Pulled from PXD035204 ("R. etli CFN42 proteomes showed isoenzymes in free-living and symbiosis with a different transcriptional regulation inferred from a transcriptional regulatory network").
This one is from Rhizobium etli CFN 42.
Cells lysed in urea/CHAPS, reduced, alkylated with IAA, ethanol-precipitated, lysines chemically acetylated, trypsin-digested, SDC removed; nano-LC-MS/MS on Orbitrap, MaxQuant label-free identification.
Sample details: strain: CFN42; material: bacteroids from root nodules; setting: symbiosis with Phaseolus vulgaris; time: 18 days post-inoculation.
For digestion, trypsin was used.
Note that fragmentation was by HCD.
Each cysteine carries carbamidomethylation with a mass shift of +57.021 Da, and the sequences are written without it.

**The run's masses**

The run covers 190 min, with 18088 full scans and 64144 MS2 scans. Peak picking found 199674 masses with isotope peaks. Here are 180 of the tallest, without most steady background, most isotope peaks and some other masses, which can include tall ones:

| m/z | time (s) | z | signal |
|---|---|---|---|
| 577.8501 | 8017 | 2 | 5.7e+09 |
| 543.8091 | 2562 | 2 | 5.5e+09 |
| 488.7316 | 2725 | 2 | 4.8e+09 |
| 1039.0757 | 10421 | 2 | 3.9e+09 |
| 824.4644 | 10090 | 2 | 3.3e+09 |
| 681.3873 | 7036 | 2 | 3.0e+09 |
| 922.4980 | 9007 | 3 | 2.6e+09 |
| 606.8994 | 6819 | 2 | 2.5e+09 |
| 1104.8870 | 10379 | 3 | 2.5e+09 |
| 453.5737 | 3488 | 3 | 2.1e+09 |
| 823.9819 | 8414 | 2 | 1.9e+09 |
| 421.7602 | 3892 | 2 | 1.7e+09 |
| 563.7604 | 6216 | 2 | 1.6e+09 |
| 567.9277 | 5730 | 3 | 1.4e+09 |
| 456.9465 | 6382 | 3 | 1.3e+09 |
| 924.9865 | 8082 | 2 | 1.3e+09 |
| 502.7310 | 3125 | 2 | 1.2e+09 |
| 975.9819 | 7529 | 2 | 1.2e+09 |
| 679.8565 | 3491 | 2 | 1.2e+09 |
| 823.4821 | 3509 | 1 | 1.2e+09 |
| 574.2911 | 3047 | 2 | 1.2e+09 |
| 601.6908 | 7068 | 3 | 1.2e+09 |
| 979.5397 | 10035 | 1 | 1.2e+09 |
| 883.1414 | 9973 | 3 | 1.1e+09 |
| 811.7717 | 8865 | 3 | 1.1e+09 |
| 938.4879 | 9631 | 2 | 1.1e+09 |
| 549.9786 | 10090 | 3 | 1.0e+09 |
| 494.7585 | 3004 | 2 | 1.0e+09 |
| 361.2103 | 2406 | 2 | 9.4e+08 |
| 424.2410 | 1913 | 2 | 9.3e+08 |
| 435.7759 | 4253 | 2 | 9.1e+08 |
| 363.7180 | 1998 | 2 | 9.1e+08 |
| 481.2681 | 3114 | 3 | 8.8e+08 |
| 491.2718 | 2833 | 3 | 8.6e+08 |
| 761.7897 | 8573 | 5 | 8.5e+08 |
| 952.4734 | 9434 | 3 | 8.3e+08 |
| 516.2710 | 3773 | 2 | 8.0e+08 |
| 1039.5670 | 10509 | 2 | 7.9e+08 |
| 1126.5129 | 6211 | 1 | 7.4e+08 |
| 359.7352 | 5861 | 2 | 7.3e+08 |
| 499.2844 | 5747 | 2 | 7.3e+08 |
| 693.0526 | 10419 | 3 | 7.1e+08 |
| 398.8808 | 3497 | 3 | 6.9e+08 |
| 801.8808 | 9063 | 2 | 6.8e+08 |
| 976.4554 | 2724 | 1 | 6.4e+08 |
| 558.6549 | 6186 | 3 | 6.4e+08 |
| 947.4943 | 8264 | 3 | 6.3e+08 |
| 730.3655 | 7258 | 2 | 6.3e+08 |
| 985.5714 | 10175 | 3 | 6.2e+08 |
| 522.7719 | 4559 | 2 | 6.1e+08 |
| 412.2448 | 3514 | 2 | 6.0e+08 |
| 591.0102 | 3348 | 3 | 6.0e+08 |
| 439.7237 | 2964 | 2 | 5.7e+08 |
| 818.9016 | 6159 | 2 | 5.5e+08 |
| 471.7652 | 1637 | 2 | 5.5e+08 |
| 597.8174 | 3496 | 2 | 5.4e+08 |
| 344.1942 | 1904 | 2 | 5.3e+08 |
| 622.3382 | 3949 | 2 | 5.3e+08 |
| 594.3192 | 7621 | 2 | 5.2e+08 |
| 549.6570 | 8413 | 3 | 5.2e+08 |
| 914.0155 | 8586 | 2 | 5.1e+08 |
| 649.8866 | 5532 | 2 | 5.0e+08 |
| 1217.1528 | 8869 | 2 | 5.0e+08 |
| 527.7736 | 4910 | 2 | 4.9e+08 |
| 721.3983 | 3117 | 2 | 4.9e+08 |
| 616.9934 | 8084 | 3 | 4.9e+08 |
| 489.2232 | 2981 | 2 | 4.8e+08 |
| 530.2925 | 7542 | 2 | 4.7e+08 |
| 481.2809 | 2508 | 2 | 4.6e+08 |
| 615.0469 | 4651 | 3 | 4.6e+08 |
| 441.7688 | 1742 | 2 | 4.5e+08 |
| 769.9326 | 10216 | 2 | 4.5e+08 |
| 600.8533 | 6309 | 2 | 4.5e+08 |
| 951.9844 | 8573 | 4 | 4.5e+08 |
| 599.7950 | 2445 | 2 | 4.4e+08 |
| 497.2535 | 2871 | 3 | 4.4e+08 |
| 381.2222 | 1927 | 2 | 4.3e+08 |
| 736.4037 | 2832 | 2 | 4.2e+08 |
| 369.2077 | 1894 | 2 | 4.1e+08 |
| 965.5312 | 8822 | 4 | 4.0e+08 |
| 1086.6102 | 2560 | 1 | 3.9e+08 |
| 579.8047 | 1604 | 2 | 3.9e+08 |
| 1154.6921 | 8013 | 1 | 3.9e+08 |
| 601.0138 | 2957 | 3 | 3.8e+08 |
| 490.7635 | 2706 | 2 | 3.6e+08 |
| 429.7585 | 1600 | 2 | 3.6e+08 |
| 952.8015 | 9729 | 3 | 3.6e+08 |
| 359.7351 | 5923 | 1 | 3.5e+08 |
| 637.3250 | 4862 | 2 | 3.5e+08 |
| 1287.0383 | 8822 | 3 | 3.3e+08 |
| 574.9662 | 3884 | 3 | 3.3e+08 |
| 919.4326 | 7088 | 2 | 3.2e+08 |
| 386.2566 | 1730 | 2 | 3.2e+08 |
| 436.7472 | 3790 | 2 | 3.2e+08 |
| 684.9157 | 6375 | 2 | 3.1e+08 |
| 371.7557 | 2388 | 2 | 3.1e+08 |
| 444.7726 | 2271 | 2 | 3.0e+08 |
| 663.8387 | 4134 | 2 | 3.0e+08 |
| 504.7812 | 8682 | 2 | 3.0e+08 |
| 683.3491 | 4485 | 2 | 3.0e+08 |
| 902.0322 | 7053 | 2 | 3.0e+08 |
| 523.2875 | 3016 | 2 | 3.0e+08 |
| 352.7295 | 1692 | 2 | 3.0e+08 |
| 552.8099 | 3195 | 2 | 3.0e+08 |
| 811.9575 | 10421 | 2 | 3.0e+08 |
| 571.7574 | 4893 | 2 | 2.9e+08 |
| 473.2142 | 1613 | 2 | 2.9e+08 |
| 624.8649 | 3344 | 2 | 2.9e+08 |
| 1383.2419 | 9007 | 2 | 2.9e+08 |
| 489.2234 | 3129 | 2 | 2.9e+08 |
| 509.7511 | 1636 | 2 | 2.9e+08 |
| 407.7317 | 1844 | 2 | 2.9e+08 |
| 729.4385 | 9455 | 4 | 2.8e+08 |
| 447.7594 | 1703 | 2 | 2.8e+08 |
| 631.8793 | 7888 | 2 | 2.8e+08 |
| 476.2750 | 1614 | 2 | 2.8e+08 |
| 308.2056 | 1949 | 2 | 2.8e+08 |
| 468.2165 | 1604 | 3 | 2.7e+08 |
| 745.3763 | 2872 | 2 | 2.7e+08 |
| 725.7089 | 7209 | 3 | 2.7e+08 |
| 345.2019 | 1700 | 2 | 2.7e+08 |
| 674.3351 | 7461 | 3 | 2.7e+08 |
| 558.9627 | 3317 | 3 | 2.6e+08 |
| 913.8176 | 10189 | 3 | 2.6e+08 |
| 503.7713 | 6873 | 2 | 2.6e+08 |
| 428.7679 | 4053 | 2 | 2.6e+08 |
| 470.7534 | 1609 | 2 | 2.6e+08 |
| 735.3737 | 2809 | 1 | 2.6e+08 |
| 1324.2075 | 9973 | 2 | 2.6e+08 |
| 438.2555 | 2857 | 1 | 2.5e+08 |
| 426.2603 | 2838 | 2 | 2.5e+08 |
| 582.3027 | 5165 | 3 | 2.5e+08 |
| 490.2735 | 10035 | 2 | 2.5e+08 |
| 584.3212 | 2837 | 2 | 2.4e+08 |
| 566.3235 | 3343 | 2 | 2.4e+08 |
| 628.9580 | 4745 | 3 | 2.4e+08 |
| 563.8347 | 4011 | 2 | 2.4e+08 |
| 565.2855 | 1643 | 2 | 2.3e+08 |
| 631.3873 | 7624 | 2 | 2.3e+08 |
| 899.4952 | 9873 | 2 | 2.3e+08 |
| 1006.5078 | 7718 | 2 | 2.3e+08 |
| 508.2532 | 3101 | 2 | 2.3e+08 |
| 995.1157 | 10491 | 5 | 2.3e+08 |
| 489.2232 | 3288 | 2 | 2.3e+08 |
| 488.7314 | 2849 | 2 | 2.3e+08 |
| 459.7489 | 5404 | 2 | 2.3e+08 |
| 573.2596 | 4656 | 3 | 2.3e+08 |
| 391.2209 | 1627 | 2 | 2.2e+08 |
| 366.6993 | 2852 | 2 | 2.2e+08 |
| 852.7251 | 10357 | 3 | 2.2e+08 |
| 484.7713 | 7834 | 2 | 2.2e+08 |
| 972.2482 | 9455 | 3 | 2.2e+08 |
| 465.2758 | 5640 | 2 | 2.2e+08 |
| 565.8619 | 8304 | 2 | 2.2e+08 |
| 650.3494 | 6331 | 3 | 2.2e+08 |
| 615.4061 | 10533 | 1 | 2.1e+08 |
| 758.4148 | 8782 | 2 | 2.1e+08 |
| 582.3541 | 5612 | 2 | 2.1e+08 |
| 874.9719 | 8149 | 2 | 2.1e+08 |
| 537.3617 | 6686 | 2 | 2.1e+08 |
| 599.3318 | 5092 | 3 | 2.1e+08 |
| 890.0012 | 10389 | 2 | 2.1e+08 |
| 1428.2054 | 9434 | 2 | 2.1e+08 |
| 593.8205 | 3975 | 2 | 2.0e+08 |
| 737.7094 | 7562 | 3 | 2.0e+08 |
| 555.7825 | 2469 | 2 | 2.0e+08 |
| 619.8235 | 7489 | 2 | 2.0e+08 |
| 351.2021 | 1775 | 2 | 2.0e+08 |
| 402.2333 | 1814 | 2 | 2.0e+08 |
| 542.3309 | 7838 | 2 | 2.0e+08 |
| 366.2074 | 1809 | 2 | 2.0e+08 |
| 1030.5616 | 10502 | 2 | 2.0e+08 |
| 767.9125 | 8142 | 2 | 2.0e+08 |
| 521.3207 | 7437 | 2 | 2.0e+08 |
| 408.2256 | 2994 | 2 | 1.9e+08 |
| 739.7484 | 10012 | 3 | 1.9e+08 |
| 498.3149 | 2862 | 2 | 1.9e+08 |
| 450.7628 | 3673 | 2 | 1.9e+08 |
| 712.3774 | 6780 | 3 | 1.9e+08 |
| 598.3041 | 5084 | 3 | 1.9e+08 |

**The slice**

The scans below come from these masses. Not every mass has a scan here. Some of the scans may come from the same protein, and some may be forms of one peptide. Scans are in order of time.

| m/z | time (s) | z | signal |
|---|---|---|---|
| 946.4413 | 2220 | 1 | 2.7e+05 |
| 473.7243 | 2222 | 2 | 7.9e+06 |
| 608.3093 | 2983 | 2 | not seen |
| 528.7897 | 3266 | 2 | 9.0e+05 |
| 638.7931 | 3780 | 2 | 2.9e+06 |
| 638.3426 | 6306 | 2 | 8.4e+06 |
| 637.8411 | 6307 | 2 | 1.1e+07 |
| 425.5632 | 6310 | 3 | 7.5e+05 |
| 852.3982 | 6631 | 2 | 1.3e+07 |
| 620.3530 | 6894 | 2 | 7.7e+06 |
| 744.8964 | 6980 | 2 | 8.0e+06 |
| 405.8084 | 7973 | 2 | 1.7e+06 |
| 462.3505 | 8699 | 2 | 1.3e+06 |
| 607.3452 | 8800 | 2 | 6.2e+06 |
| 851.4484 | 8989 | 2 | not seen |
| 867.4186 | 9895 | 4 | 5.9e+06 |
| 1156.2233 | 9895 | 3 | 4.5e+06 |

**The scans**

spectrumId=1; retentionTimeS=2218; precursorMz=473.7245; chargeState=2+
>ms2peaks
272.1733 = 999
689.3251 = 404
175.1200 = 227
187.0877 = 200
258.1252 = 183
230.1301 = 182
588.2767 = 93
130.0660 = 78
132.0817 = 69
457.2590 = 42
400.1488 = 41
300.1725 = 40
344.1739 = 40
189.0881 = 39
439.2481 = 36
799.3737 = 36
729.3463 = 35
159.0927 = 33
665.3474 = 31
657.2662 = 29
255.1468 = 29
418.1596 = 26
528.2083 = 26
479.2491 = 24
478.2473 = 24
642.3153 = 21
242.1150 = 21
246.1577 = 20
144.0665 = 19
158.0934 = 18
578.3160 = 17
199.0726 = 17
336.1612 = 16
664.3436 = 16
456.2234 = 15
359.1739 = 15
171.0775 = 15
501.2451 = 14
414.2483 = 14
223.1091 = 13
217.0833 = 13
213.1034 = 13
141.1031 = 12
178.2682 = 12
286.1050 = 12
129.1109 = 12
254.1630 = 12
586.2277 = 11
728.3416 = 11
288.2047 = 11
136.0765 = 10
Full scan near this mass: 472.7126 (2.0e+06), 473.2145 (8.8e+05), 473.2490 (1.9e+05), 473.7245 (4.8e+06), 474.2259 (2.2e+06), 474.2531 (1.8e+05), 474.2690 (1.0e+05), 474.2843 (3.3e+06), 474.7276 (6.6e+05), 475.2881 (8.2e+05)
Candidate peptides:
  AWTSNDPR (0.99)
Source protein: Glycerophosphoryldiester phosphodiesterase protein (ugpQ, Q2K1C7)
Assigned peaks:
- y1-NH3, 158.0934
- imm(W), 159.0927
- TS-H2O internal, 171.0775
- y1, 175.1200
- TS internal, 189.0881
- a2, 230.1301
- y2-H2O, 254.1630
- y2-NH3, 255.1468
- b2, 258.1252
- y2, 272.1733
- y6-H2O++, 336.1612
- b3, 359.1739
- TSND internal, 418.1596
- y4, 501.2451
- y5, 588.2767
- b6-H2O, 657.2662
- y6, 689.3251

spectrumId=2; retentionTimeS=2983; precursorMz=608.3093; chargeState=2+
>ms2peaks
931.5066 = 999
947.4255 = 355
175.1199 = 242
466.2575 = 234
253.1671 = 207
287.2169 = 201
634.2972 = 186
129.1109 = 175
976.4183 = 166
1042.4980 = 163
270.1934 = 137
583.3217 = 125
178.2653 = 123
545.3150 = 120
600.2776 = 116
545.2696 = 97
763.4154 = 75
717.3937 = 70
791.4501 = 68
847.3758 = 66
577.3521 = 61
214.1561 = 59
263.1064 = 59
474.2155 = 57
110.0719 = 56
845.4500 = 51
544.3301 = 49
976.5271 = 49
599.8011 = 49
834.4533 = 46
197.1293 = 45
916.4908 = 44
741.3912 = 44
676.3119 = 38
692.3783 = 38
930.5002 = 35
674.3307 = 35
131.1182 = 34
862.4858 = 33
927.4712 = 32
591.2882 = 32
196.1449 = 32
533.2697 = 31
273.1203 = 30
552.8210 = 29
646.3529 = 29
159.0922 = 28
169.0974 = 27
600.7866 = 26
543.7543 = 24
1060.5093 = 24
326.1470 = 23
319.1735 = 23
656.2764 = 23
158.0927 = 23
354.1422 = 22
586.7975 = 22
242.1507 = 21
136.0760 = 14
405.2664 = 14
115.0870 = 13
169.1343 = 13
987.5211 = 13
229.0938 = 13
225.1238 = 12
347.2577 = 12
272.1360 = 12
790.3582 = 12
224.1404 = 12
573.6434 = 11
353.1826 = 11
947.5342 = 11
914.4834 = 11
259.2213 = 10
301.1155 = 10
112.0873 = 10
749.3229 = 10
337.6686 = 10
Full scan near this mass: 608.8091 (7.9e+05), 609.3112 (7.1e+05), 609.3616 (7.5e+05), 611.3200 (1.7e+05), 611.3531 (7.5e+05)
Candidate peptides:
  GGNAAQALTGAER (0.90)
Source protein: Uncharacterized protein (RHE_CH02074, Q2K8H8)
Assigned peaks:
- imm(R-NH3), 112.0873
- y1-NH3, 158.0927
- y1, 175.1199
- b3, 229.0938
- b5-NH3, 354.1422
- y5, 533.2697
- prec-NH3++, 599.8011
- y6, 646.3529
- y7, 717.3937
- y8, 845.4500
- y9, 916.4908
- y10, 987.5211
Apparently also in the isolation window: LRPTDSAWDR/2 at m/z 608.81, with b2 270.1934, b5 583.3217, y5 634.2972, b7 741.3912, y6 749.3229, b8 927.4712, y8 947.4255, b9 1042.4980

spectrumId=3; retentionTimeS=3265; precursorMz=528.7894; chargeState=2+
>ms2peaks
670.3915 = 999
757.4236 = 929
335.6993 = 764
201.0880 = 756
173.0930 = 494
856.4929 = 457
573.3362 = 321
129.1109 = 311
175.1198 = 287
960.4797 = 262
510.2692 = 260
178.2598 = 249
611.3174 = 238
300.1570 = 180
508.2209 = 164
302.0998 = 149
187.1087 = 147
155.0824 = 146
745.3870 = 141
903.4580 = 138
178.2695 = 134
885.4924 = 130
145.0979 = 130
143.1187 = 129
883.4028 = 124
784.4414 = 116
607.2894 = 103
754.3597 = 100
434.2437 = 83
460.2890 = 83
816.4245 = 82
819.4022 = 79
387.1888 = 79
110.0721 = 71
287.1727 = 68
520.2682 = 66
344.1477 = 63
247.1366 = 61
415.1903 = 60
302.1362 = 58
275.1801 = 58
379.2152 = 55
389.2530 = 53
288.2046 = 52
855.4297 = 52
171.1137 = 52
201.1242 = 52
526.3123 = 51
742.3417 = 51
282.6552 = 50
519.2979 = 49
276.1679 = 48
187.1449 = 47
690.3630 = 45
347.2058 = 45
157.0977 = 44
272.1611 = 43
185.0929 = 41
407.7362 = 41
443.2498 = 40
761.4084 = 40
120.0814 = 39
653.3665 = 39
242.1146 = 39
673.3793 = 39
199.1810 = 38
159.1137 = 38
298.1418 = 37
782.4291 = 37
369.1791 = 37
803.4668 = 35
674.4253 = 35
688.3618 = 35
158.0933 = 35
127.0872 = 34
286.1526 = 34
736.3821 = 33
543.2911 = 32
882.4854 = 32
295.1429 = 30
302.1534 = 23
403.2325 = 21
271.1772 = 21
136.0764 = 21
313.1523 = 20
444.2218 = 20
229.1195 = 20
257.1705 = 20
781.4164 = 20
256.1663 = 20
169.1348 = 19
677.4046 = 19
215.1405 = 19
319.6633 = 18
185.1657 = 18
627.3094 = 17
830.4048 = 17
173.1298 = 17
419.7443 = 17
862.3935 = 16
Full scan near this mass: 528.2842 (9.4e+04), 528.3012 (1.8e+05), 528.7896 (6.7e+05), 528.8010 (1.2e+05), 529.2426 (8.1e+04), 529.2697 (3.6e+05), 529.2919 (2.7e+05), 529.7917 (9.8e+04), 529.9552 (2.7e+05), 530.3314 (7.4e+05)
Candidate peptides:
  AEVSPPTVTR (0.99)
Source protein: Probable transcriptional regulator protein (RHE_PE00385, Q2K126)
Assigned peaks:
- SP-CO internal, 157.0977
- y1-NH3, 158.0933
- VS-CO internal, 159.1137
- a2, 173.0930
- TV-CO internal, 173.1298
- y1, 175.1198
- SP internal, 185.0929
- VS internal, 187.1087
- b2, 201.0880
- TV internal, 201.1242
- EV internal, 229.1195
- a3, 272.1611
- y2, 276.1679
- y5++, 287.1727
- b3, 300.1570
- y6++, 335.6993
- b4-H2O, 369.1791
- y7++, 379.2152
- b4, 387.1888
- y8-H2O++, 419.7443
- y5, 573.3362
- y6-NH3, 653.3665
- y6, 670.3915
- y7, 757.4236
- b8, 781.4164
- y8, 856.4929

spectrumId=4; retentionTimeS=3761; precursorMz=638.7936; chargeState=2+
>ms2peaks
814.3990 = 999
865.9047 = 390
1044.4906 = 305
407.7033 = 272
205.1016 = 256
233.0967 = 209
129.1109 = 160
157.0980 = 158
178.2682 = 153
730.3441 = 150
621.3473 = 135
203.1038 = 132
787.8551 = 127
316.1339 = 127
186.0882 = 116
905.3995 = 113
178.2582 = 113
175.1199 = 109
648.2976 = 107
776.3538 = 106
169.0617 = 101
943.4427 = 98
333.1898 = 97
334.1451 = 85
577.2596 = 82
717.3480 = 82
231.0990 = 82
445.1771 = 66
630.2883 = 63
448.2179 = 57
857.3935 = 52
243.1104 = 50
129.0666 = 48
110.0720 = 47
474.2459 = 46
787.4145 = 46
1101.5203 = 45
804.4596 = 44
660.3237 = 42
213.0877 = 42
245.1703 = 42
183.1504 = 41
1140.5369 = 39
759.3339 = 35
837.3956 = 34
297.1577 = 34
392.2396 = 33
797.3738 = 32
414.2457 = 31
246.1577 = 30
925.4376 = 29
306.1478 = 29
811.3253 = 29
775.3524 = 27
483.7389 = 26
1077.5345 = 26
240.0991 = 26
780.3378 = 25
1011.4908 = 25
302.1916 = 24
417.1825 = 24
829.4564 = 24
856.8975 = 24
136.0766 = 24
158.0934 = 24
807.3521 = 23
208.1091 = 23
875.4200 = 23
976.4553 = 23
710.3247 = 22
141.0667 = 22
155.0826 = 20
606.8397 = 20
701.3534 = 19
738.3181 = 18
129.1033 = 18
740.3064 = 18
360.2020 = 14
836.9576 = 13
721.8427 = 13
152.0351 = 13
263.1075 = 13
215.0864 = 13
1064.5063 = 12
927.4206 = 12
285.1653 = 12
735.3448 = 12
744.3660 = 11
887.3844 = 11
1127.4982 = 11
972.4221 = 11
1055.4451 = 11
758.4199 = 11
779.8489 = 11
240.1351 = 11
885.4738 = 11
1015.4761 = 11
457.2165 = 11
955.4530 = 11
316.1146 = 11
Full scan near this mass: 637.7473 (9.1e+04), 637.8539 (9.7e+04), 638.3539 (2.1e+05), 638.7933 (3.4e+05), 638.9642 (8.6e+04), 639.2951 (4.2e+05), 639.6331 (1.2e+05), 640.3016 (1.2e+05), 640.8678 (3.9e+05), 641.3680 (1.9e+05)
Candidate peptides:
  TMTEPGWNNAR (0.99)
Source protein: Pyrimidine reductase protein (Dihydrofolate reductase family) (RHE_CH00552, Q2KCR6)
Assigned peaks:
- PG internal, 155.0826
- y1-NH3, 158.0934
- y1, 175.1199
- TE-CO internal, 203.1038
- a2, 205.1016
- TE-H2O internal, 213.0877
- b2-H2O, 215.0864
- TE internal, 231.0990
- b2, 233.0967
- y2, 246.1577
- a3, 306.1478
- b3-H2O, 316.1339
- b3, 334.1451
- y3, 360.2020
- y7++, 407.7033
- b4-H2O, 445.1771
- y4-NH3, 457.2165
- y4, 474.2459
- y5, 660.3237
- y6, 717.3480
- y7-NH3, 797.3738
- y7, 814.3990
- y8-H2O, 925.4376
- y8, 943.4427
- y9, 1044.4906
Apparently also in the isolation window: GQGVDSRDPVEQAEDSAR/3 at m/z 639.30, with b2 186.0882, b3 243.1104, y3 333.1898, y4 448.2179, y5 577.2596, y6 648.2976, y7 776.3538, y8 905.3995, b10 1011.4908, y10 1101.5203, b11 1140.5369

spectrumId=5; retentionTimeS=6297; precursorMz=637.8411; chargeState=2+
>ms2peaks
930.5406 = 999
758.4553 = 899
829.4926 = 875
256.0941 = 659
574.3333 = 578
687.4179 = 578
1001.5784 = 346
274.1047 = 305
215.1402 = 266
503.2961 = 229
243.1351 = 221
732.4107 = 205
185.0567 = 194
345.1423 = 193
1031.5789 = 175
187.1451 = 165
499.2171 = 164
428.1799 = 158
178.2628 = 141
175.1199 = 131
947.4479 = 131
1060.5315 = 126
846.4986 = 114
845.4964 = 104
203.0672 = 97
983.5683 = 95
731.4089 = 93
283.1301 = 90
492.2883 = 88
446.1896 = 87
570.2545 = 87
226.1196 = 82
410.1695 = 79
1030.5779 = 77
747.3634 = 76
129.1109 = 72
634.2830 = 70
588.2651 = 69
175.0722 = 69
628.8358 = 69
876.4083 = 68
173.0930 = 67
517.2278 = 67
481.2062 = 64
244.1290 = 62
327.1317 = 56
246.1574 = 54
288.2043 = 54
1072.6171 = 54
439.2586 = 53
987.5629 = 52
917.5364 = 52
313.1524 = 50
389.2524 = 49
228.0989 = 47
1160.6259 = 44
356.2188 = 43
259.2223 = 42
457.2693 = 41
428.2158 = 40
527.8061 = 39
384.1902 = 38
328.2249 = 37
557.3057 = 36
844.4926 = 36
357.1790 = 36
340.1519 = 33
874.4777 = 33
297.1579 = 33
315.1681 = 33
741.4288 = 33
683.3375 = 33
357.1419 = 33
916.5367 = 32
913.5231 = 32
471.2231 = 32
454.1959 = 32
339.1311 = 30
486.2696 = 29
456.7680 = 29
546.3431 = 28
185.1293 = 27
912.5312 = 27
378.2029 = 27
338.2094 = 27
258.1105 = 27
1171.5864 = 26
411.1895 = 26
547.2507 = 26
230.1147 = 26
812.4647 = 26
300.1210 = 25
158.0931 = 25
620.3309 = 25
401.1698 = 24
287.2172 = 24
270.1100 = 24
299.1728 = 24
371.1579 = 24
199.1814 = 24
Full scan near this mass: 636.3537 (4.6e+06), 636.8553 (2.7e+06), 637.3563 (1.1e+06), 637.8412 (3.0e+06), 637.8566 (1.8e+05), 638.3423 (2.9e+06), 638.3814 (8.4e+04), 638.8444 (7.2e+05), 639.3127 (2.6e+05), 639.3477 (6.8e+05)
Candidate peptides:
  DSAATAALANTLR (0.99)
Source protein: Intracellular protease/amidase protein (RHE_CH02638, Q2K6X6)
Assigned peaks:
- y1-NH3, 158.0931
- AT internal, 173.0930
- a2, 175.0722
- y1, 175.1199
- b2-H2O, 185.0567
- AL internal, 185.1293
- TL-CO internal, 187.1451
- b2, 203.0672
- TL internal, 215.1402
- AAT-H2O internal, 226.1196
- SAA internal, 230.1147
- AAT internal, 244.1290
- b3-H2O, 256.0941
- b3, 274.1047
- y2, 288.2043
- LAN internal, 299.1728
- AATA internal, 315.1681
- b4-H2O, 327.1317
- b4, 345.1423
- y3, 389.2524
- b5-H2O, 428.1799
- b5, 446.1896
- y9-H2O++, 456.7680
- y4-NH3, 486.2696
- y10-H2O++, 492.2883
- b6-H2O, 499.2171
- y4, 503.2961
- b6, 517.2278
- y11-H2O++, 527.8061
- y5-NH3, 557.3057
- b7-H2O, 570.2545
- y5, 574.3333
- b7, 588.2651
- prec-H2O++, 628.8358
- b8-H2O, 683.3375
- y6, 687.4179
- y7-NH3, 741.4288
- y7, 758.4553
- y8-NH3, 812.4647
- y8, 829.4926
- y9-H2O, 912.5312
- y9, 930.5406
- y10-H2O, 983.5683
- y10, 1001.5784
- y11, 1072.6171
Apparently also in the isolation window: IENALGEAVLSR/2 at m/z 636.35, with b2 243.1351, b3 357.1790, b4 428.2158, y7 731.4089, y8 844.4926

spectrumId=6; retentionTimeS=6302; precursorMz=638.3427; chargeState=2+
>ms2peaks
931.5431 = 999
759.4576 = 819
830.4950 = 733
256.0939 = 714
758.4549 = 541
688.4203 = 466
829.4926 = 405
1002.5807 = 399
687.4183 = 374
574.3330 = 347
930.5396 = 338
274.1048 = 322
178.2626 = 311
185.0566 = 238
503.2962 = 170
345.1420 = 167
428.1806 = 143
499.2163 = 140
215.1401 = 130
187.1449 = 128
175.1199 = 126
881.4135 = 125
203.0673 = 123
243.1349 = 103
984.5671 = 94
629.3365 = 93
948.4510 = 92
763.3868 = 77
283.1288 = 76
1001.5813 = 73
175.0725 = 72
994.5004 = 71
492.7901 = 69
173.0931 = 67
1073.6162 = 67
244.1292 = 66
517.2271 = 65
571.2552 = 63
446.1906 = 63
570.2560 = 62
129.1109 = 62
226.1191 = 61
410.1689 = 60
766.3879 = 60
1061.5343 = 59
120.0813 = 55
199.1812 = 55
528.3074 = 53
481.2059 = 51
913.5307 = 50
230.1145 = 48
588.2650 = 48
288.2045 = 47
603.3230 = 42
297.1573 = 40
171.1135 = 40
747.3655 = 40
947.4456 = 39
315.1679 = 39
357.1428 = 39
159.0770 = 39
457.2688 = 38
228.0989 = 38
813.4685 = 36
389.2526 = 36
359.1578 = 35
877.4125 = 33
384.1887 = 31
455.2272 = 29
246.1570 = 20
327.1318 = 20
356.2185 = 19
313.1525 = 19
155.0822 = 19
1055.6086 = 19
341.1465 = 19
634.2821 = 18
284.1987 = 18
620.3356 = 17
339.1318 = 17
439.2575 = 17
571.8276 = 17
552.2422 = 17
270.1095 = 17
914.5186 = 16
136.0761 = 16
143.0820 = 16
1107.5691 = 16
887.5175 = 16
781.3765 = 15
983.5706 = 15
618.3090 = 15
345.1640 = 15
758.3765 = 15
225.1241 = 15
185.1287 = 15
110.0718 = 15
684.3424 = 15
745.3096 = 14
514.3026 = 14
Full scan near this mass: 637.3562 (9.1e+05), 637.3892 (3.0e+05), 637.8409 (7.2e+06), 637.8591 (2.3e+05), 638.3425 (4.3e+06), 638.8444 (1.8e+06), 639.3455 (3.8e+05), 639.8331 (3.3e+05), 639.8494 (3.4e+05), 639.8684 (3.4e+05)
Candidate peptides:
  DSAATAALANTLR with an M+1 precursor (0.99)
Source protein: Intracellular protease/amidase protein (RHE_CH02638, Q2K6X6)
Assigned peaks:
- AA internal, 143.0820
- AT-H2O internal, 155.0822
- SA internal, 159.0770
- AT internal, 173.0931
- a2, 175.0725
- y1, 175.1199
- b2-H2O, 185.0566
- AL internal, 185.1287
- TL-CO internal, 187.1449
- b2, 203.0673
- TL internal, 215.1401
- AAT-H2O internal, 226.1191
- SAA internal, 230.1145
- AAT internal, 244.1292
- b3-H2O, 256.0939
- b3, 274.1048
- y2, 288.2045
- AATA internal, 315.1679
- b4-H2O, 327.1318
- b4, 345.1420
- y3, 389.2526
- b5-H2O, 428.1806
- b5, 446.1906
- b6-H2O, 499.2163
- y4, 503.2962
- b6, 517.2271
- b7-H2O, 570.2560
- b7-H2O isotope, 571.2552
- y5, 574.3330
- b7, 588.2650
- y6, 687.4183
- y6 isotope, 688.4203
- y7, 758.4549
- y7 isotope, 759.4576
- y8, 829.4926
- y8 isotope, 830.4950
- y9, 930.5396
- y9 isotope, 931.5431
- y10-H2O, 983.5706
- y10-H2O isotope, 984.5671
- y10, 1001.5813
- y10 isotope, 1002.5807

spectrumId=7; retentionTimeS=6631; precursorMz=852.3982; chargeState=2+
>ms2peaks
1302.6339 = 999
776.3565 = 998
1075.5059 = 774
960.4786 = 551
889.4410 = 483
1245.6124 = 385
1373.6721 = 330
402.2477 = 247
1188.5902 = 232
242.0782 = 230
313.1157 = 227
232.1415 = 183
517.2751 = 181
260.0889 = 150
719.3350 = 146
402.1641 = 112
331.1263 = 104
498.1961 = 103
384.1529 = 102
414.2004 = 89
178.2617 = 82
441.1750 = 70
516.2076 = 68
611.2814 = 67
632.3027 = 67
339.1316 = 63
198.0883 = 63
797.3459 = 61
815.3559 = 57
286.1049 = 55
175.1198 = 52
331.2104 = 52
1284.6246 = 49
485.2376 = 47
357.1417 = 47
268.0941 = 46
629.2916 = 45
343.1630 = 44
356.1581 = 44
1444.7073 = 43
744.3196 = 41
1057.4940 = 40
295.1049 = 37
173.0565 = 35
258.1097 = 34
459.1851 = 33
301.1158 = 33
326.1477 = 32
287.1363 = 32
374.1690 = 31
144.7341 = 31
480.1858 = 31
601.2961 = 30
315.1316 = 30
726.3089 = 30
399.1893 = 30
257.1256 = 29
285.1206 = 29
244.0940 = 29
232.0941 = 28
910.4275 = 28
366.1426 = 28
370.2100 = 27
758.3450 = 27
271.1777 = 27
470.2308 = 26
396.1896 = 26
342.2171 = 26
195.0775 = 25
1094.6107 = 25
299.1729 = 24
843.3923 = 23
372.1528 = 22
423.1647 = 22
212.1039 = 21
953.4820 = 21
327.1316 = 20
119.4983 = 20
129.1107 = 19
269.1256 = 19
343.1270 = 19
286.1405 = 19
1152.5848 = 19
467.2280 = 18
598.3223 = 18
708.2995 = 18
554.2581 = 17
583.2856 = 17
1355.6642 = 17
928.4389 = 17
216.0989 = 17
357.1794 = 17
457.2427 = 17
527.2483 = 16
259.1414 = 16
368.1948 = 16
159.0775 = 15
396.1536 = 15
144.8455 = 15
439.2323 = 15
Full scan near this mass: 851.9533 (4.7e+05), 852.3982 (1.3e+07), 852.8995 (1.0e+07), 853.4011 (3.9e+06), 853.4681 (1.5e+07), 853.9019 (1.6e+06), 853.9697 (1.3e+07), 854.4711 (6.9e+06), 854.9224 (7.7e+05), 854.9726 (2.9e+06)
Candidate peptides:
  DGSAAGGLDALGSDDAVGR (0.99)
Source protein: ABC transporter involved in Fe-S cluster assembly, permease protein (sufD, Q2K806)
Assigned peaks:
- SA internal, 159.0775
- b2, 173.0565
- y1, 175.1198
- GSA-H2O internal, 198.0883
- GSA internal, 216.0989
- a3, 232.0941
- y2, 232.1415
- b3-H2O, 242.0782
- AAGG internal, 257.1256
- b3, 260.0889
- GLD internal, 286.1405
- GSAA internal, 287.1363
- AGGL internal, 299.1729
- b4-H2O, 313.1157
- b4, 331.1263
- y3, 331.2104
- GGLD internal, 343.1630
- GLDA internal, 357.1794
- a5, 374.1690
- b5-H2O, 384.1529
- b5, 402.1641
- y4, 402.2477
- b6-H2O, 441.1750
- b6, 459.1851
- b7-H2O, 498.1961
- b7, 516.2076
- y5, 517.2751
- a8, 601.2961
- b8-H2O, 611.2814
- b8, 629.2916
- y6, 632.3027
- y7, 719.3350
- b9-H2O, 726.3089
- b9, 744.3196
- y8-H2O, 758.3450
- y8, 776.3565
- b10-H2O, 797.3459
- b10, 815.3559
- prec-H2O++, 843.3923
- y9, 889.4410
- b11-H2O, 910.4275
- b11, 928.4389
- y10, 960.4786
- y11-H2O, 1057.4940
- y11, 1075.5059
- y12, 1188.5902
- y13, 1245.6124
- y14-H2O, 1284.6246
- y14, 1302.6339
- y15-H2O, 1355.6642
- y15, 1373.6721
- y16, 1444.7073

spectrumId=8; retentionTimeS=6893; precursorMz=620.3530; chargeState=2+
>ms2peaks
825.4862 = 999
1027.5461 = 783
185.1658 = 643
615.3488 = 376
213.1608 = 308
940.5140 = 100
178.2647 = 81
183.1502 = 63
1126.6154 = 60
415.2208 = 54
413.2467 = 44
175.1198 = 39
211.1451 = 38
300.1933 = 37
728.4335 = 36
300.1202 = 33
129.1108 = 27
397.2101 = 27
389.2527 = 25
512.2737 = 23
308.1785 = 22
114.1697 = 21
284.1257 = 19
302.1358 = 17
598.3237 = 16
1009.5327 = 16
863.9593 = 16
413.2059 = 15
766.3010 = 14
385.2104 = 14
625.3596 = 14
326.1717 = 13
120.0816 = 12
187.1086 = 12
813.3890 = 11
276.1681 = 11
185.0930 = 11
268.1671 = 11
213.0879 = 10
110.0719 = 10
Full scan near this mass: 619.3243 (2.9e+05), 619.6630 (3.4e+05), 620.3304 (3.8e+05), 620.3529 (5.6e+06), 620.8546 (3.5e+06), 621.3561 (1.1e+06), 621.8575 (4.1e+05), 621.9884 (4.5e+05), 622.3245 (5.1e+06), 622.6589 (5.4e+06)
Candidate peptides:
  IVSDPIPELTR (0.99)
Source protein: Pyrimidine reductase protein (Dihydrofolate reductase family) (RHE_CH00552, Q2KCR6)
Assigned peaks:
- y1, 175.1198
- PI-CO internal, 183.1502
- DP-CO internal, 185.0930
- a2, 185.1658
- VS internal, 187.1086
- PI internal, 211.1451
- DP internal, 213.0879
- b2, 213.1608
- y2, 276.1681
- VSD-H2O internal, 284.1257
- SDP internal, 300.1202
- b3, 300.1933
- VSD internal, 302.1358
- y5++, 308.1785
- DPI internal, 326.1717
- y3, 389.2527
- b4-H2O, 397.2101
- SDPI internal, 413.2059
- y7++, 413.2467
- b4, 415.2208
- b5, 512.2737
- y5-NH3, 598.3237
- y5, 615.3488
- b6, 625.3596
- y6, 728.4335
- y7, 825.4862
- y8, 940.5140
- y9-H2O, 1009.5327
- y9, 1027.5461
- y10, 1126.6154

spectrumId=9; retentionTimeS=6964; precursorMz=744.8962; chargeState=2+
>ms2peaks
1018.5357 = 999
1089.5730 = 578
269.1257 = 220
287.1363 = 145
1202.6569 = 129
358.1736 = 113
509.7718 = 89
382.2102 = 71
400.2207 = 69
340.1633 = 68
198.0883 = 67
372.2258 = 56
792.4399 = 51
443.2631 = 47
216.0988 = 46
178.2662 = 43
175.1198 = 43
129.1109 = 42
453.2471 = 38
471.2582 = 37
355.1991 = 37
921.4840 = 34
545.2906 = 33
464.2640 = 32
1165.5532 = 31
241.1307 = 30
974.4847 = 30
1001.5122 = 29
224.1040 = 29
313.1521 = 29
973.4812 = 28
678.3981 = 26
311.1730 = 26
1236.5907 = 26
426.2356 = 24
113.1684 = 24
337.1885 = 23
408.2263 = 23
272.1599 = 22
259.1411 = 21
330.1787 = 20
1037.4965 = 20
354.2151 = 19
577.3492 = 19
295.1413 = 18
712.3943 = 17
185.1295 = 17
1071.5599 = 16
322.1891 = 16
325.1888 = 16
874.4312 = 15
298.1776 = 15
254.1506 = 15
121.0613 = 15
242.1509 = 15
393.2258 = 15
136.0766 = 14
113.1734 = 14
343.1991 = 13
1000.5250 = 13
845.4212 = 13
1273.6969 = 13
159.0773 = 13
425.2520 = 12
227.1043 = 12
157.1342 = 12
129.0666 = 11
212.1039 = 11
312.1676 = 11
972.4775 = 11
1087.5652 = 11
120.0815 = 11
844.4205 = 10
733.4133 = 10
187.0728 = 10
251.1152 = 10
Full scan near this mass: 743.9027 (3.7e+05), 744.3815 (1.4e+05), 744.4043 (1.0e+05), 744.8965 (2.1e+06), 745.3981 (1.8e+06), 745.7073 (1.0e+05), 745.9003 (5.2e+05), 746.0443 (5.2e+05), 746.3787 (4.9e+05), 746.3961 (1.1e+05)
Candidate peptides:
  GASAIAPENTIAAFR (0.99)
Source protein: Glycerophosphoryldiester phosphodiesterase protein (ugpQ, Q2K1C7)
Assigned peaks:
- imm(F), 120.0815
- b2, 129.0666
- AI-CO internal, 157.1342
- AS internal, 159.0773
- y1, 175.1198
- AI internal, 185.1295
- b3-H2O, 198.0883
- b3, 216.0988
- PE internal, 227.1043
- SAI-H2O internal, 254.1506
- a4, 259.1411
- b4-H2O, 269.1257
- SAI internal, 272.1599
- b4, 287.1363
- y2, 322.1891
- ASAI internal, 343.1991
- a5, 372.2258
- b5-H2O, 382.2102
- y3, 393.2258
- b5, 400.2207
- a6, 443.2631
- b6-H2O, 453.2471
- y4, 464.2640
- b6, 471.2582
- y9++, 509.7718
- y10++, 545.2906
- y5, 577.3492
- y6, 678.3981
- y7, 792.4399
- y8, 921.4840
- y9-H2O, 1000.5250
- y9-NH3, 1001.5122
- y9, 1018.5357
- y10-H2O, 1071.5599
- y10, 1089.5730
- y11, 1202.6569
- y12, 1273.6969

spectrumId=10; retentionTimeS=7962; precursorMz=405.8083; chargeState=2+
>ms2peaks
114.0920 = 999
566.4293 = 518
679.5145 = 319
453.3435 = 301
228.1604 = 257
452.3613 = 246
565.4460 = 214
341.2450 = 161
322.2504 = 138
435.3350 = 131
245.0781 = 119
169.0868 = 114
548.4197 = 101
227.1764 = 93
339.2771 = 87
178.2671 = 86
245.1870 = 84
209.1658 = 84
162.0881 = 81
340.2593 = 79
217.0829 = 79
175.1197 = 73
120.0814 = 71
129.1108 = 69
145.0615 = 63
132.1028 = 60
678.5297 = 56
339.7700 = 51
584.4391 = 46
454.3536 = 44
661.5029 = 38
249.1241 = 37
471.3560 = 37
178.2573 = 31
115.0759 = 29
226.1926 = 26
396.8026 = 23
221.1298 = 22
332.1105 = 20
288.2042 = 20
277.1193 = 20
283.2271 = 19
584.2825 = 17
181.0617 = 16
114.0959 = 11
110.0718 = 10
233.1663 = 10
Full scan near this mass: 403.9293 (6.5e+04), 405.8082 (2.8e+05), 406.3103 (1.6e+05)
Candidate peptides:
  LLILLIL (0.10)
  LLLLLLL (0.10)
  LILLILI (0.10)
  ILLLLLL (0.10)
These differ only by I and L, which have the same mass.
Source protein: Uncharacterized protein (RHE_CH02074, Q2K8H8), if the peptide is right
Assigned peaks (first sequence):
- y1-H2O, 114.0920
- y1, 132.1028
- b2-H2O, 209.1658
- b2, 227.1764
- y2, 245.1870
- b3-H2O, 322.2504
- b3, 340.2593
- prec-H2O++, 396.8026
- b4-H2O, 435.3350
- b4, 453.3435
- y4, 471.3560
- b5-H2O, 548.4197
- b5, 566.4293
- y5, 584.4391
- b6-H2O, 661.5029
- b6, 679.5145

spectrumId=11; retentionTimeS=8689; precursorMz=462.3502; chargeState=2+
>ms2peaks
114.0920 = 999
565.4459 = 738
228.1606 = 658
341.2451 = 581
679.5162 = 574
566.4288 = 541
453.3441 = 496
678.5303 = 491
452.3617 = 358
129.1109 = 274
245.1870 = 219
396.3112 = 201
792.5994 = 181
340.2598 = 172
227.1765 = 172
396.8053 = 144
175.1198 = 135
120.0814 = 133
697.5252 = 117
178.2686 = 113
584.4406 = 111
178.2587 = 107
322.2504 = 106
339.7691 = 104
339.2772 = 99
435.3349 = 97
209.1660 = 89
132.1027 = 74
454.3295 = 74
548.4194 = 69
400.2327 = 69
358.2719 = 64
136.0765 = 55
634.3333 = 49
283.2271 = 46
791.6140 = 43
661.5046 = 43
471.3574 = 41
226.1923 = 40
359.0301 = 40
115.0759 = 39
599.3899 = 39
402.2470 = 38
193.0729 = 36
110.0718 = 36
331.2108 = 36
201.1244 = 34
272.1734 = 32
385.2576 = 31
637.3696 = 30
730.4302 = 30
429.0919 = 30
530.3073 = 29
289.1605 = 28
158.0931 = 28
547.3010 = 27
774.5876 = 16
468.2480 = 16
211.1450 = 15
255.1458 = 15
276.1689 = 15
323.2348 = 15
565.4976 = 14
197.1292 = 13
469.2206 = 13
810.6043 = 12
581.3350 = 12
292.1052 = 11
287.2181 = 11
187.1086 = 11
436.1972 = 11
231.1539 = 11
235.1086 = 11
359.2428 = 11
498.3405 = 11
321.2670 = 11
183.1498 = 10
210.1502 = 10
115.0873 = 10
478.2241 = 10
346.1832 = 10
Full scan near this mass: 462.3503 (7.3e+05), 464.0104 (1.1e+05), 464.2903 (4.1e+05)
Candidate peptides:
  LLILLILI (0.25)
  ILLLLLLL (0.25)
  LLLIILIL (0.25)
  LLIILILI (0.25)
These differ only by I and L, which have the same mass.
Source protein: Uncharacterized protein (RHE_CH02074, Q2K8H8)
Assigned peaks (first sequence):
- y1-H2O, 114.0920
- y1, 132.1027
- b2-H2O, 209.1660
- b2, 227.1765
- y2, 245.1870
- b3-H2O, 322.2504
- b3, 340.2598
- y3, 358.2719
- b4-H2O, 435.3349
- b4, 453.3441
- y4, 471.3574
- b5-H2O, 548.4194
- b5, 566.4288
- y5, 584.4406
- b6-H2O, 661.5046
- b6, 679.5162
- y6, 697.5252
- b7-H2O, 774.5876
- b7, 792.5994
- y7, 810.6043

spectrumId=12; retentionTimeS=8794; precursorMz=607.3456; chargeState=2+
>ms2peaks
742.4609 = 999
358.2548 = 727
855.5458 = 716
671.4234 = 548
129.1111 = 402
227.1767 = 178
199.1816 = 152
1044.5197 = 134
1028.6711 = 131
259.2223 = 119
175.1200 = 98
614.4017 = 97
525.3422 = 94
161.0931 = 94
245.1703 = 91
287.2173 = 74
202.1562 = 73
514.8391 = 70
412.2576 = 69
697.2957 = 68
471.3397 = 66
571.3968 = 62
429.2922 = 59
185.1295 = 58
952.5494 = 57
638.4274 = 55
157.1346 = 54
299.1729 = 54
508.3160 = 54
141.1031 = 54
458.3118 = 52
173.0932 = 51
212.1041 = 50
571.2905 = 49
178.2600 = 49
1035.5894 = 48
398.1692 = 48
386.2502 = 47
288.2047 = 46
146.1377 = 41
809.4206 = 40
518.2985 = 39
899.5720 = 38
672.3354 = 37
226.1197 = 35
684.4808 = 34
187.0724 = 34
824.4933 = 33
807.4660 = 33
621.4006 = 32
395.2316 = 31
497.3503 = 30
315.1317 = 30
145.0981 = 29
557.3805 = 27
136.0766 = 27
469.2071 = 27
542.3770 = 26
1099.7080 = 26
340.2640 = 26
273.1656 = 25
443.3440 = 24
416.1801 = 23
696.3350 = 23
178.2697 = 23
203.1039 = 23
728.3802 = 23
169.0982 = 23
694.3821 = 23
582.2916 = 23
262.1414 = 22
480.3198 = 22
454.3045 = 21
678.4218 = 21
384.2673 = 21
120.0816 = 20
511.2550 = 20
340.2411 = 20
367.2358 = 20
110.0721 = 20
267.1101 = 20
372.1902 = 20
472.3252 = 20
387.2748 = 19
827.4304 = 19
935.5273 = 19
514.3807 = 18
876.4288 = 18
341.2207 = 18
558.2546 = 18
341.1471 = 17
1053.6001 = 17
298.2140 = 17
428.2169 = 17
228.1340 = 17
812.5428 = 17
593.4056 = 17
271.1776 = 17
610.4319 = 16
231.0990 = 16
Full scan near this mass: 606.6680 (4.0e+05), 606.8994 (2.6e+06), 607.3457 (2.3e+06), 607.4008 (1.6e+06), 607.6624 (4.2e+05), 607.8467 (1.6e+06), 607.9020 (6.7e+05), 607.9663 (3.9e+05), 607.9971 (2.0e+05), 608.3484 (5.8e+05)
Candidate peptides:
  LLLNALGEQTAA (0.90)
Source protein: Intracellular protease/amidase protein (RHE_CH02638, Q2K6X6)
Assigned peaks:
- y2, 161.0931
- a2, 199.1816
- b2, 227.1767
- y3, 262.1414
- b3, 340.2640
- y4-H2O, 372.1902
- b4, 454.3045
- a5, 497.3503
- b5-NH3, 508.3160
- b5, 525.3422
- y6-H2O, 558.2546
- a6, 610.4319
- b6-NH3, 621.4006
- b6, 638.4274
- b7-NH3, 678.4218
- b8-NH3, 807.4660
- b8, 824.4933
- b9-NH3, 935.5273
- b9, 952.5494
- b10-H2O, 1035.5894
- b10, 1053.6001
Apparently also in the isolation window: HEPFDAPQSQIVALLR/3 at m/z 607.66, with y1 175.1200, b2 267.1101, y2 288.2047, y4 472.3252, y5 571.3968, y6 684.4808, b6 697.2957, y7 812.5428, y8 899.5720

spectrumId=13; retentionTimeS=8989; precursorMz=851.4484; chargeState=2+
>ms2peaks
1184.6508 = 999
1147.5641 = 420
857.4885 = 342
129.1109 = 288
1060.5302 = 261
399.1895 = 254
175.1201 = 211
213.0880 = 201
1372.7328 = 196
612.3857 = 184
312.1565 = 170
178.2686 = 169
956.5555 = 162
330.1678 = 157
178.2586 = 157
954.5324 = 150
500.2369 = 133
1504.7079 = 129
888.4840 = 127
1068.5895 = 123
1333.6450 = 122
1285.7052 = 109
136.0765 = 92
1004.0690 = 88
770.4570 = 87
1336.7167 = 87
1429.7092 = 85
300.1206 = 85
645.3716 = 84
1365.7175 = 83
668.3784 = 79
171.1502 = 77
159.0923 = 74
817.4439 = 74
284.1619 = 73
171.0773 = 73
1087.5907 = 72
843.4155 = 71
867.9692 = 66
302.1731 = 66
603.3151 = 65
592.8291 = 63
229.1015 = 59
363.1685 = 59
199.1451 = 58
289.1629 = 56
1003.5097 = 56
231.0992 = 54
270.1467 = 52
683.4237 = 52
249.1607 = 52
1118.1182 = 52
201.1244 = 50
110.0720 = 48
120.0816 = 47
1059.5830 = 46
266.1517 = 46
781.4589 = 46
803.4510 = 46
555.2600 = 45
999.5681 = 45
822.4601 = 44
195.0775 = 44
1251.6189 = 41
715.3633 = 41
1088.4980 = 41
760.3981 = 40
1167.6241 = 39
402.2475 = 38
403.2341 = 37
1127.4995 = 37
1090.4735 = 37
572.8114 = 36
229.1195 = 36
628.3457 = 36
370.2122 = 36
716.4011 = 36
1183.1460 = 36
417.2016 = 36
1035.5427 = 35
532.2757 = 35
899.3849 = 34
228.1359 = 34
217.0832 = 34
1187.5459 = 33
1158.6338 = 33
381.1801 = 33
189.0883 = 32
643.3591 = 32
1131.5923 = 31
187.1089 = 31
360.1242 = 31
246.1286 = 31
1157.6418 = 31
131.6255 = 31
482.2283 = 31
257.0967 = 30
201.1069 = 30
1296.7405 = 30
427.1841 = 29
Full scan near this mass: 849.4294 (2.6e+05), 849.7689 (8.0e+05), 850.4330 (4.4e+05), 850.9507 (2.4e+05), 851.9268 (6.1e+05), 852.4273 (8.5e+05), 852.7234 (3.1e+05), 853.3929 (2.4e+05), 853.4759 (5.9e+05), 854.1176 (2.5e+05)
Candidate peptides:
  [+42.0106]-STVSTPMVSSAPLINR (0.99)
Source protein: Probable ABC transporter, permease protein (RHE_CH02891, Q2K677)
Assigned peaks:
- ST-H2O internal, 171.0773
- y1, 175.1201
- VS internal, 187.1089
- ST internal, 189.0883
- PM-CO internal, 201.1069
- TV internal, 201.1244
- b2-H2O, 213.0880
- IN internal, 228.1359
- PM internal, 229.1015
- b2, 231.0992
- y2, 289.1629
- a3, 302.1731
- b3-H2O, 312.1565
- b3, 330.1678
- b4-H2O, 399.1895
- y3, 402.2475
- b4, 417.2016
- b5-H2O, 500.2369
- y11++, 592.8291
- y5, 612.3857
- y12++, 643.3591
- y6, 683.4237
- y7, 770.4570
- y8, 857.4885
- y9, 956.5555
- y10, 1087.5907
- y11-NH3, 1167.6241
- y11, 1184.6508
- y12, 1285.7052
- y13, 1372.7328
Apparently also in the isolation window: VVGNWSGDATLAEVER/2 at m/z 851.93, with b2 199.1451, b4 370.2122, y3 403.2341, y4 532.2757, y5 603.3151, y6 716.4011, y7 817.4439, y8 888.4840, y9 1003.5097, y10 1060.5302, y11 1147.5641, y12 1333.6450, y14 1504.7079

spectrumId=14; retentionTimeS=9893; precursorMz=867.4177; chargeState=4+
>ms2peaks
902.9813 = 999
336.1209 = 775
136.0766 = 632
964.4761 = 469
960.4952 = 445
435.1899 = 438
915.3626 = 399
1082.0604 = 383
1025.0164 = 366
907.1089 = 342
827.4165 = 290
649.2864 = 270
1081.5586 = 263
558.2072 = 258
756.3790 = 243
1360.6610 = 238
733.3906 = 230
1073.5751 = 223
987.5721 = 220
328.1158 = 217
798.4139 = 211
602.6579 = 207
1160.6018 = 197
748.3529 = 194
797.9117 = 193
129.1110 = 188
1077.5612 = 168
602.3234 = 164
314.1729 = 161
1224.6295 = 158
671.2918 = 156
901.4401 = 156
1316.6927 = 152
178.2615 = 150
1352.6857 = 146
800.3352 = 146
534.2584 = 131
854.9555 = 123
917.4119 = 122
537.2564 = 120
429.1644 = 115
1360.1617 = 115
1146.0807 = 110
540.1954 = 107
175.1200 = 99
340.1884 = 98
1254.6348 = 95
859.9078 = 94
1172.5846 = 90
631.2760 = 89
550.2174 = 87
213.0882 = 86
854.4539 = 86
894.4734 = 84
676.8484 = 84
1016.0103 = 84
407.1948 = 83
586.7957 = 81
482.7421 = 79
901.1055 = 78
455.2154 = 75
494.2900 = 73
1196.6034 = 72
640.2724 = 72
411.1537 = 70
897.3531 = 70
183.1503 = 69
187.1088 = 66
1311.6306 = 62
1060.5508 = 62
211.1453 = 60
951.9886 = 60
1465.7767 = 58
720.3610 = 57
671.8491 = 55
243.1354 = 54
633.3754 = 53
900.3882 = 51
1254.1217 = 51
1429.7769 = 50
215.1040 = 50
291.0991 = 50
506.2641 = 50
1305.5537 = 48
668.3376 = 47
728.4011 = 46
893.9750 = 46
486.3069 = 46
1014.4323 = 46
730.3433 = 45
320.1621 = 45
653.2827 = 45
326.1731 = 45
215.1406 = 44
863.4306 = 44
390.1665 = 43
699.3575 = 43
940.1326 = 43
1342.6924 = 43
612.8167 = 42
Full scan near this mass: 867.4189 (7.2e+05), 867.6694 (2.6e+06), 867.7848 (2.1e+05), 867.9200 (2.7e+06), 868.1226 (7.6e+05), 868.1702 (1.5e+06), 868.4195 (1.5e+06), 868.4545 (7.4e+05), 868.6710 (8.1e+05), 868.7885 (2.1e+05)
Candidate peptides:
  DGYVVDVPDDTELEDPLEIQFIHAGGQTHTR (0.99)
Source protein: ABC transporter involved in Fe-S cluster assembly, permease protein (sufD, Q2K806)
Assigned peaks:
- imm(Y), 136.0766
- y1, 175.1200
- PL-CO internal, 183.1503
- VD-CO internal, 187.1088
- PL internal, 211.1453
- PD internal, 213.0882
- VD internal, 215.1040
- EL-CO internal, 215.1406
- EL internal, 243.1354
- VVD internal, 314.1729
- GYV internal, 320.1621
- DPL internal, 326.1731
- PDD internal, 328.1158
- b3, 336.1209
- PLE internal, 340.1884
- a4, 407.1948
- PDDT internal, 429.1644
- b4, 435.1899
- LEDP internal, 455.2154
- y9++, 482.7421
- a5, 506.2641
- b5, 534.2584
- PDDTE internal, 558.2072
- y16+++, 602.3234
- y16+++ isotope, 602.6579
- y11++, 612.8167
- b6-H2O, 631.2760
- b6, 649.2864
- y12-NH3++, 668.3376
- PDDTEL internal, 671.2918
- y12++, 676.8484
- y6, 699.3575
- a7, 720.3610
- PLEIQF internal, 728.4011
- b7-H2O, 730.3433
- y13++, 733.3906
- b7, 748.3529
- y7, 756.3790
- y14++, 797.9117
- y14++ isotope, 798.4139
- y8, 827.4165
- y15++, 854.4539
- y15++ isotope, 854.9555
- y16-H2O++, 893.9750
- y16-NH3++, 894.4734
- y16++, 902.9813
- y24+++, 907.1089
- y25+++, 940.1326
- y17-NH3++, 951.9886
- y17++, 960.4952
- y9, 964.4761
- y18-H2O++, 1016.0103
- y18++, 1025.0164
- y10, 1077.5612
- y19++, 1081.5586
- y19++ isotope, 1082.0604
- y20++, 1146.0807
- y21++, 1196.6034
- y11, 1224.6295
- y22++, 1254.1217
- b12, 1305.5537
- y23++, 1311.6306
- y12, 1352.6857
- y24++, 1360.1617
- y24++ isotope, 1360.6610
- y13, 1465.7767

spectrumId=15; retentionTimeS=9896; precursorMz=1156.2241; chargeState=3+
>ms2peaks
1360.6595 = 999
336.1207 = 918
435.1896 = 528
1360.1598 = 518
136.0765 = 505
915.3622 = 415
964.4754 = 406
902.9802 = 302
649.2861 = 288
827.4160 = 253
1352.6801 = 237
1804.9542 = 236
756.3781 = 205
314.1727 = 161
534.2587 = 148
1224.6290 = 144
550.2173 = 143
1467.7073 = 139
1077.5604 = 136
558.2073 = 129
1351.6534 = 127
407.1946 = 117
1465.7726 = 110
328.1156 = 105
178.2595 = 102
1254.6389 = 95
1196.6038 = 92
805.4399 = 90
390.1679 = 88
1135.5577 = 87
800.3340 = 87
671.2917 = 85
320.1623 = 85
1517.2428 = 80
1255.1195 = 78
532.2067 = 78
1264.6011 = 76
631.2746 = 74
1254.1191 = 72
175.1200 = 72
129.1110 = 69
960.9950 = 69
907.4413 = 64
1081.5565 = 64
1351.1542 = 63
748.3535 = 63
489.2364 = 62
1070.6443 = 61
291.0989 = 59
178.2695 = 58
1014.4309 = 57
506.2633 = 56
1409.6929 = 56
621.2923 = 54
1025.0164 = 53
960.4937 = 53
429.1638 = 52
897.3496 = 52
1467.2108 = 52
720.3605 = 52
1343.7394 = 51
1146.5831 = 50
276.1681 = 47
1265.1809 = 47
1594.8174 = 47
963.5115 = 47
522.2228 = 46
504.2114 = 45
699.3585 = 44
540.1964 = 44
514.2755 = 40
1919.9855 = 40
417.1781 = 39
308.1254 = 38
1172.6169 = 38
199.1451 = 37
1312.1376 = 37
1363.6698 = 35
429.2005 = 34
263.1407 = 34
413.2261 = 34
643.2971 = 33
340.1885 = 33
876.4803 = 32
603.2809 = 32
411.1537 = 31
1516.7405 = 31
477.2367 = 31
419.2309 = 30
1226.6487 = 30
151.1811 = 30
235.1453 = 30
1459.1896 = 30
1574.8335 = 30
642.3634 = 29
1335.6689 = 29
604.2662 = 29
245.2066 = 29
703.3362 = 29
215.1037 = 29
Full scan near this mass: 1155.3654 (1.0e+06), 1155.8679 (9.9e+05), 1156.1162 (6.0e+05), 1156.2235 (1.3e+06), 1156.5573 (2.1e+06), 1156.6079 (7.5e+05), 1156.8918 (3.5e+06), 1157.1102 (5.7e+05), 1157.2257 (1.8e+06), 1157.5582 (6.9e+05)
The same neutral mass as scan 14, at another charge and at about the same time. The peaks in common include that scan's y13, y16++, y17++, y18++, y19++, y21++, y22++ and y24++.
Candidate peptides:
  DGYVVDVPDDTELEDPLEIQFIHAGGQTHTR (0.99)
Source protein: ABC transporter involved in Fe-S cluster assembly, permease protein (sufD, Q2K806)
Assigned peaks:
- imm(Y), 136.0765
- y1, 175.1200
- VV internal, 199.1451
- VD internal, 215.1037
- YV-CO internal, 235.1453
- YV internal, 263.1407
- y2, 276.1681
- a3, 308.1254
- VVD internal, 314.1727
- GYV internal, 320.1623
- PDD internal, 328.1156
- b3, 336.1207
- PLE internal, 340.1885
- a4, 407.1946
- y3, 413.2261
- b4-H2O, 417.1781
- GYVV internal, 419.2309
- PDDT internal, 429.1638
- b4, 435.1896
- YVVD internal, 477.2367
- a5, 506.2633
- y4, 514.2755
- b5, 534.2587
- PDDTE internal, 558.2073
- a6, 621.2923
- b6-H2O, 631.2746
- b6, 649.2861
- PDDTEL internal, 671.2917
- y6, 699.3585
- a7, 720.3605
- b7, 748.3535
- y7, 756.3781
- y8, 827.4160
- y16++, 902.9802
- y17++, 960.4937
- y17++ isotope, 960.9950
- y9, 964.4754
- y18++, 1025.0164
- y10, 1077.5604
- y19++, 1081.5565
- y21++, 1196.6038
- y11, 1224.6290
- y22++, 1254.1191
- y12-NH3, 1335.6689
- y24-H2O++, 1351.1542
- y24-NH3++, 1351.6534
- y12, 1352.6801
- y24++, 1360.1598
- y24++ isotope, 1360.6595
- y25++, 1409.6929
- y13, 1465.7726
- y26++, 1467.2108
- y26++ isotope, 1467.7073
- y27++, 1516.7405
- y27++ isotope, 1517.2428
- y14, 1594.8174
- y16, 1804.9542
- y17, 1919.9855

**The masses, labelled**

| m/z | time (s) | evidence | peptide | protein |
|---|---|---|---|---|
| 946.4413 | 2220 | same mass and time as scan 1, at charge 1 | AWTSNDPR | ugpQ |
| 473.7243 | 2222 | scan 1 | AWTSNDPR | ugpQ |
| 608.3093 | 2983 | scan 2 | GGNAAQALTGAER | Uncharacterized protein (Q2K8H8) |
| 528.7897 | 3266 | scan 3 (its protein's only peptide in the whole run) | AEVSPPTVTR | Probable transcriptional regulator protein (Q2K126) (rests on one peptide) |
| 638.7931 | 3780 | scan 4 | TMTEPGWNNAR | Pyrimidine reductase protein (Dihydrofolate reductase family) (Q2KCR6) |
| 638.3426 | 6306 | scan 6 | DSAATAALANTLR with an M+1 precursor | Intracellular protease/amidase protein (Q2K6X6) |
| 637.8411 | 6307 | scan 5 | DSAATAALANTLR | Intracellular protease/amidase protein (Q2K6X6) |
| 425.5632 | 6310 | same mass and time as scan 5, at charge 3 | DSAATAALANTLR | Intracellular protease/amidase protein (Q2K6X6) |
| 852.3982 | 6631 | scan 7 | DGSAAGGLDALGSDDAVGR | sufD |
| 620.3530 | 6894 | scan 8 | IVSDPIPELTR | Pyrimidine reductase protein (Dihydrofolate reductase family) (Q2KCR6) |
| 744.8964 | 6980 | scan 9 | GASAIAPENTIAAFR | ugpQ |
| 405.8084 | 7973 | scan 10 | LLILLIL (only a guess) | Uncharacterized protein (Q2K8H8), if the peptide is right |
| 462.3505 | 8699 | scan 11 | LLILLILI (I or L uncertain) | Uncharacterized protein (Q2K8H8) |
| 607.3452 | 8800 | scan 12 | LLLNALGEQTAA | Intracellular protease/amidase protein (Q2K6X6) |
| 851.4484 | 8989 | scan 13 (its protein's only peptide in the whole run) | [+42.0106]-STVSTPMVSSAPLINR | Probable ABC transporter, permease protein (Q2K677) (rests on one peptide) |
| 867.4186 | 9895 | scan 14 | DGYVVDVPDDTELEDPLEIQFIHAGGQTHTR | sufD |
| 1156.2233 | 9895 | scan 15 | DGYVVDVPDDTELEDPLEIQFIHAGGQTHTR | sufD |

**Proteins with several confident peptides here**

- Scans 1 and 9: 2 peptides of Glycerophosphoryldiester phosphodiesterase protein (ugpQ, Q2K1C7). These scans cover residues 20-34 and 219-226 of its 249 residues.
- Scans 2 and 11: 2 peptides of Uncharacterized protein (RHE_CH02074, Q2K8H8). These scans cover residues 40-47 and 371-383 of its 430 residues. Scan 10 may belong here too.
- Scans 4 and 8: 2 peptides of Pyrimidine reductase protein (Dihydrofolate reductase family) (RHE_CH00552, Q2KCR6). These scans cover residues 87-108 of its 185 residues.
- Scans 5, 6 and 12: 2 peptides of Intracellular protease/amidase protein (RHE_CH02638, Q2K6X6). These scans cover residues 73-85 and 219-230 of its 230 residues.
- Scans 7, 14 and 15: 2 peptides of ABC transporter involved in Fe-S cluster assembly, permease protein (sufD, Q2K806). These scans cover residues 118-136 and 144-174 of its 424 residues.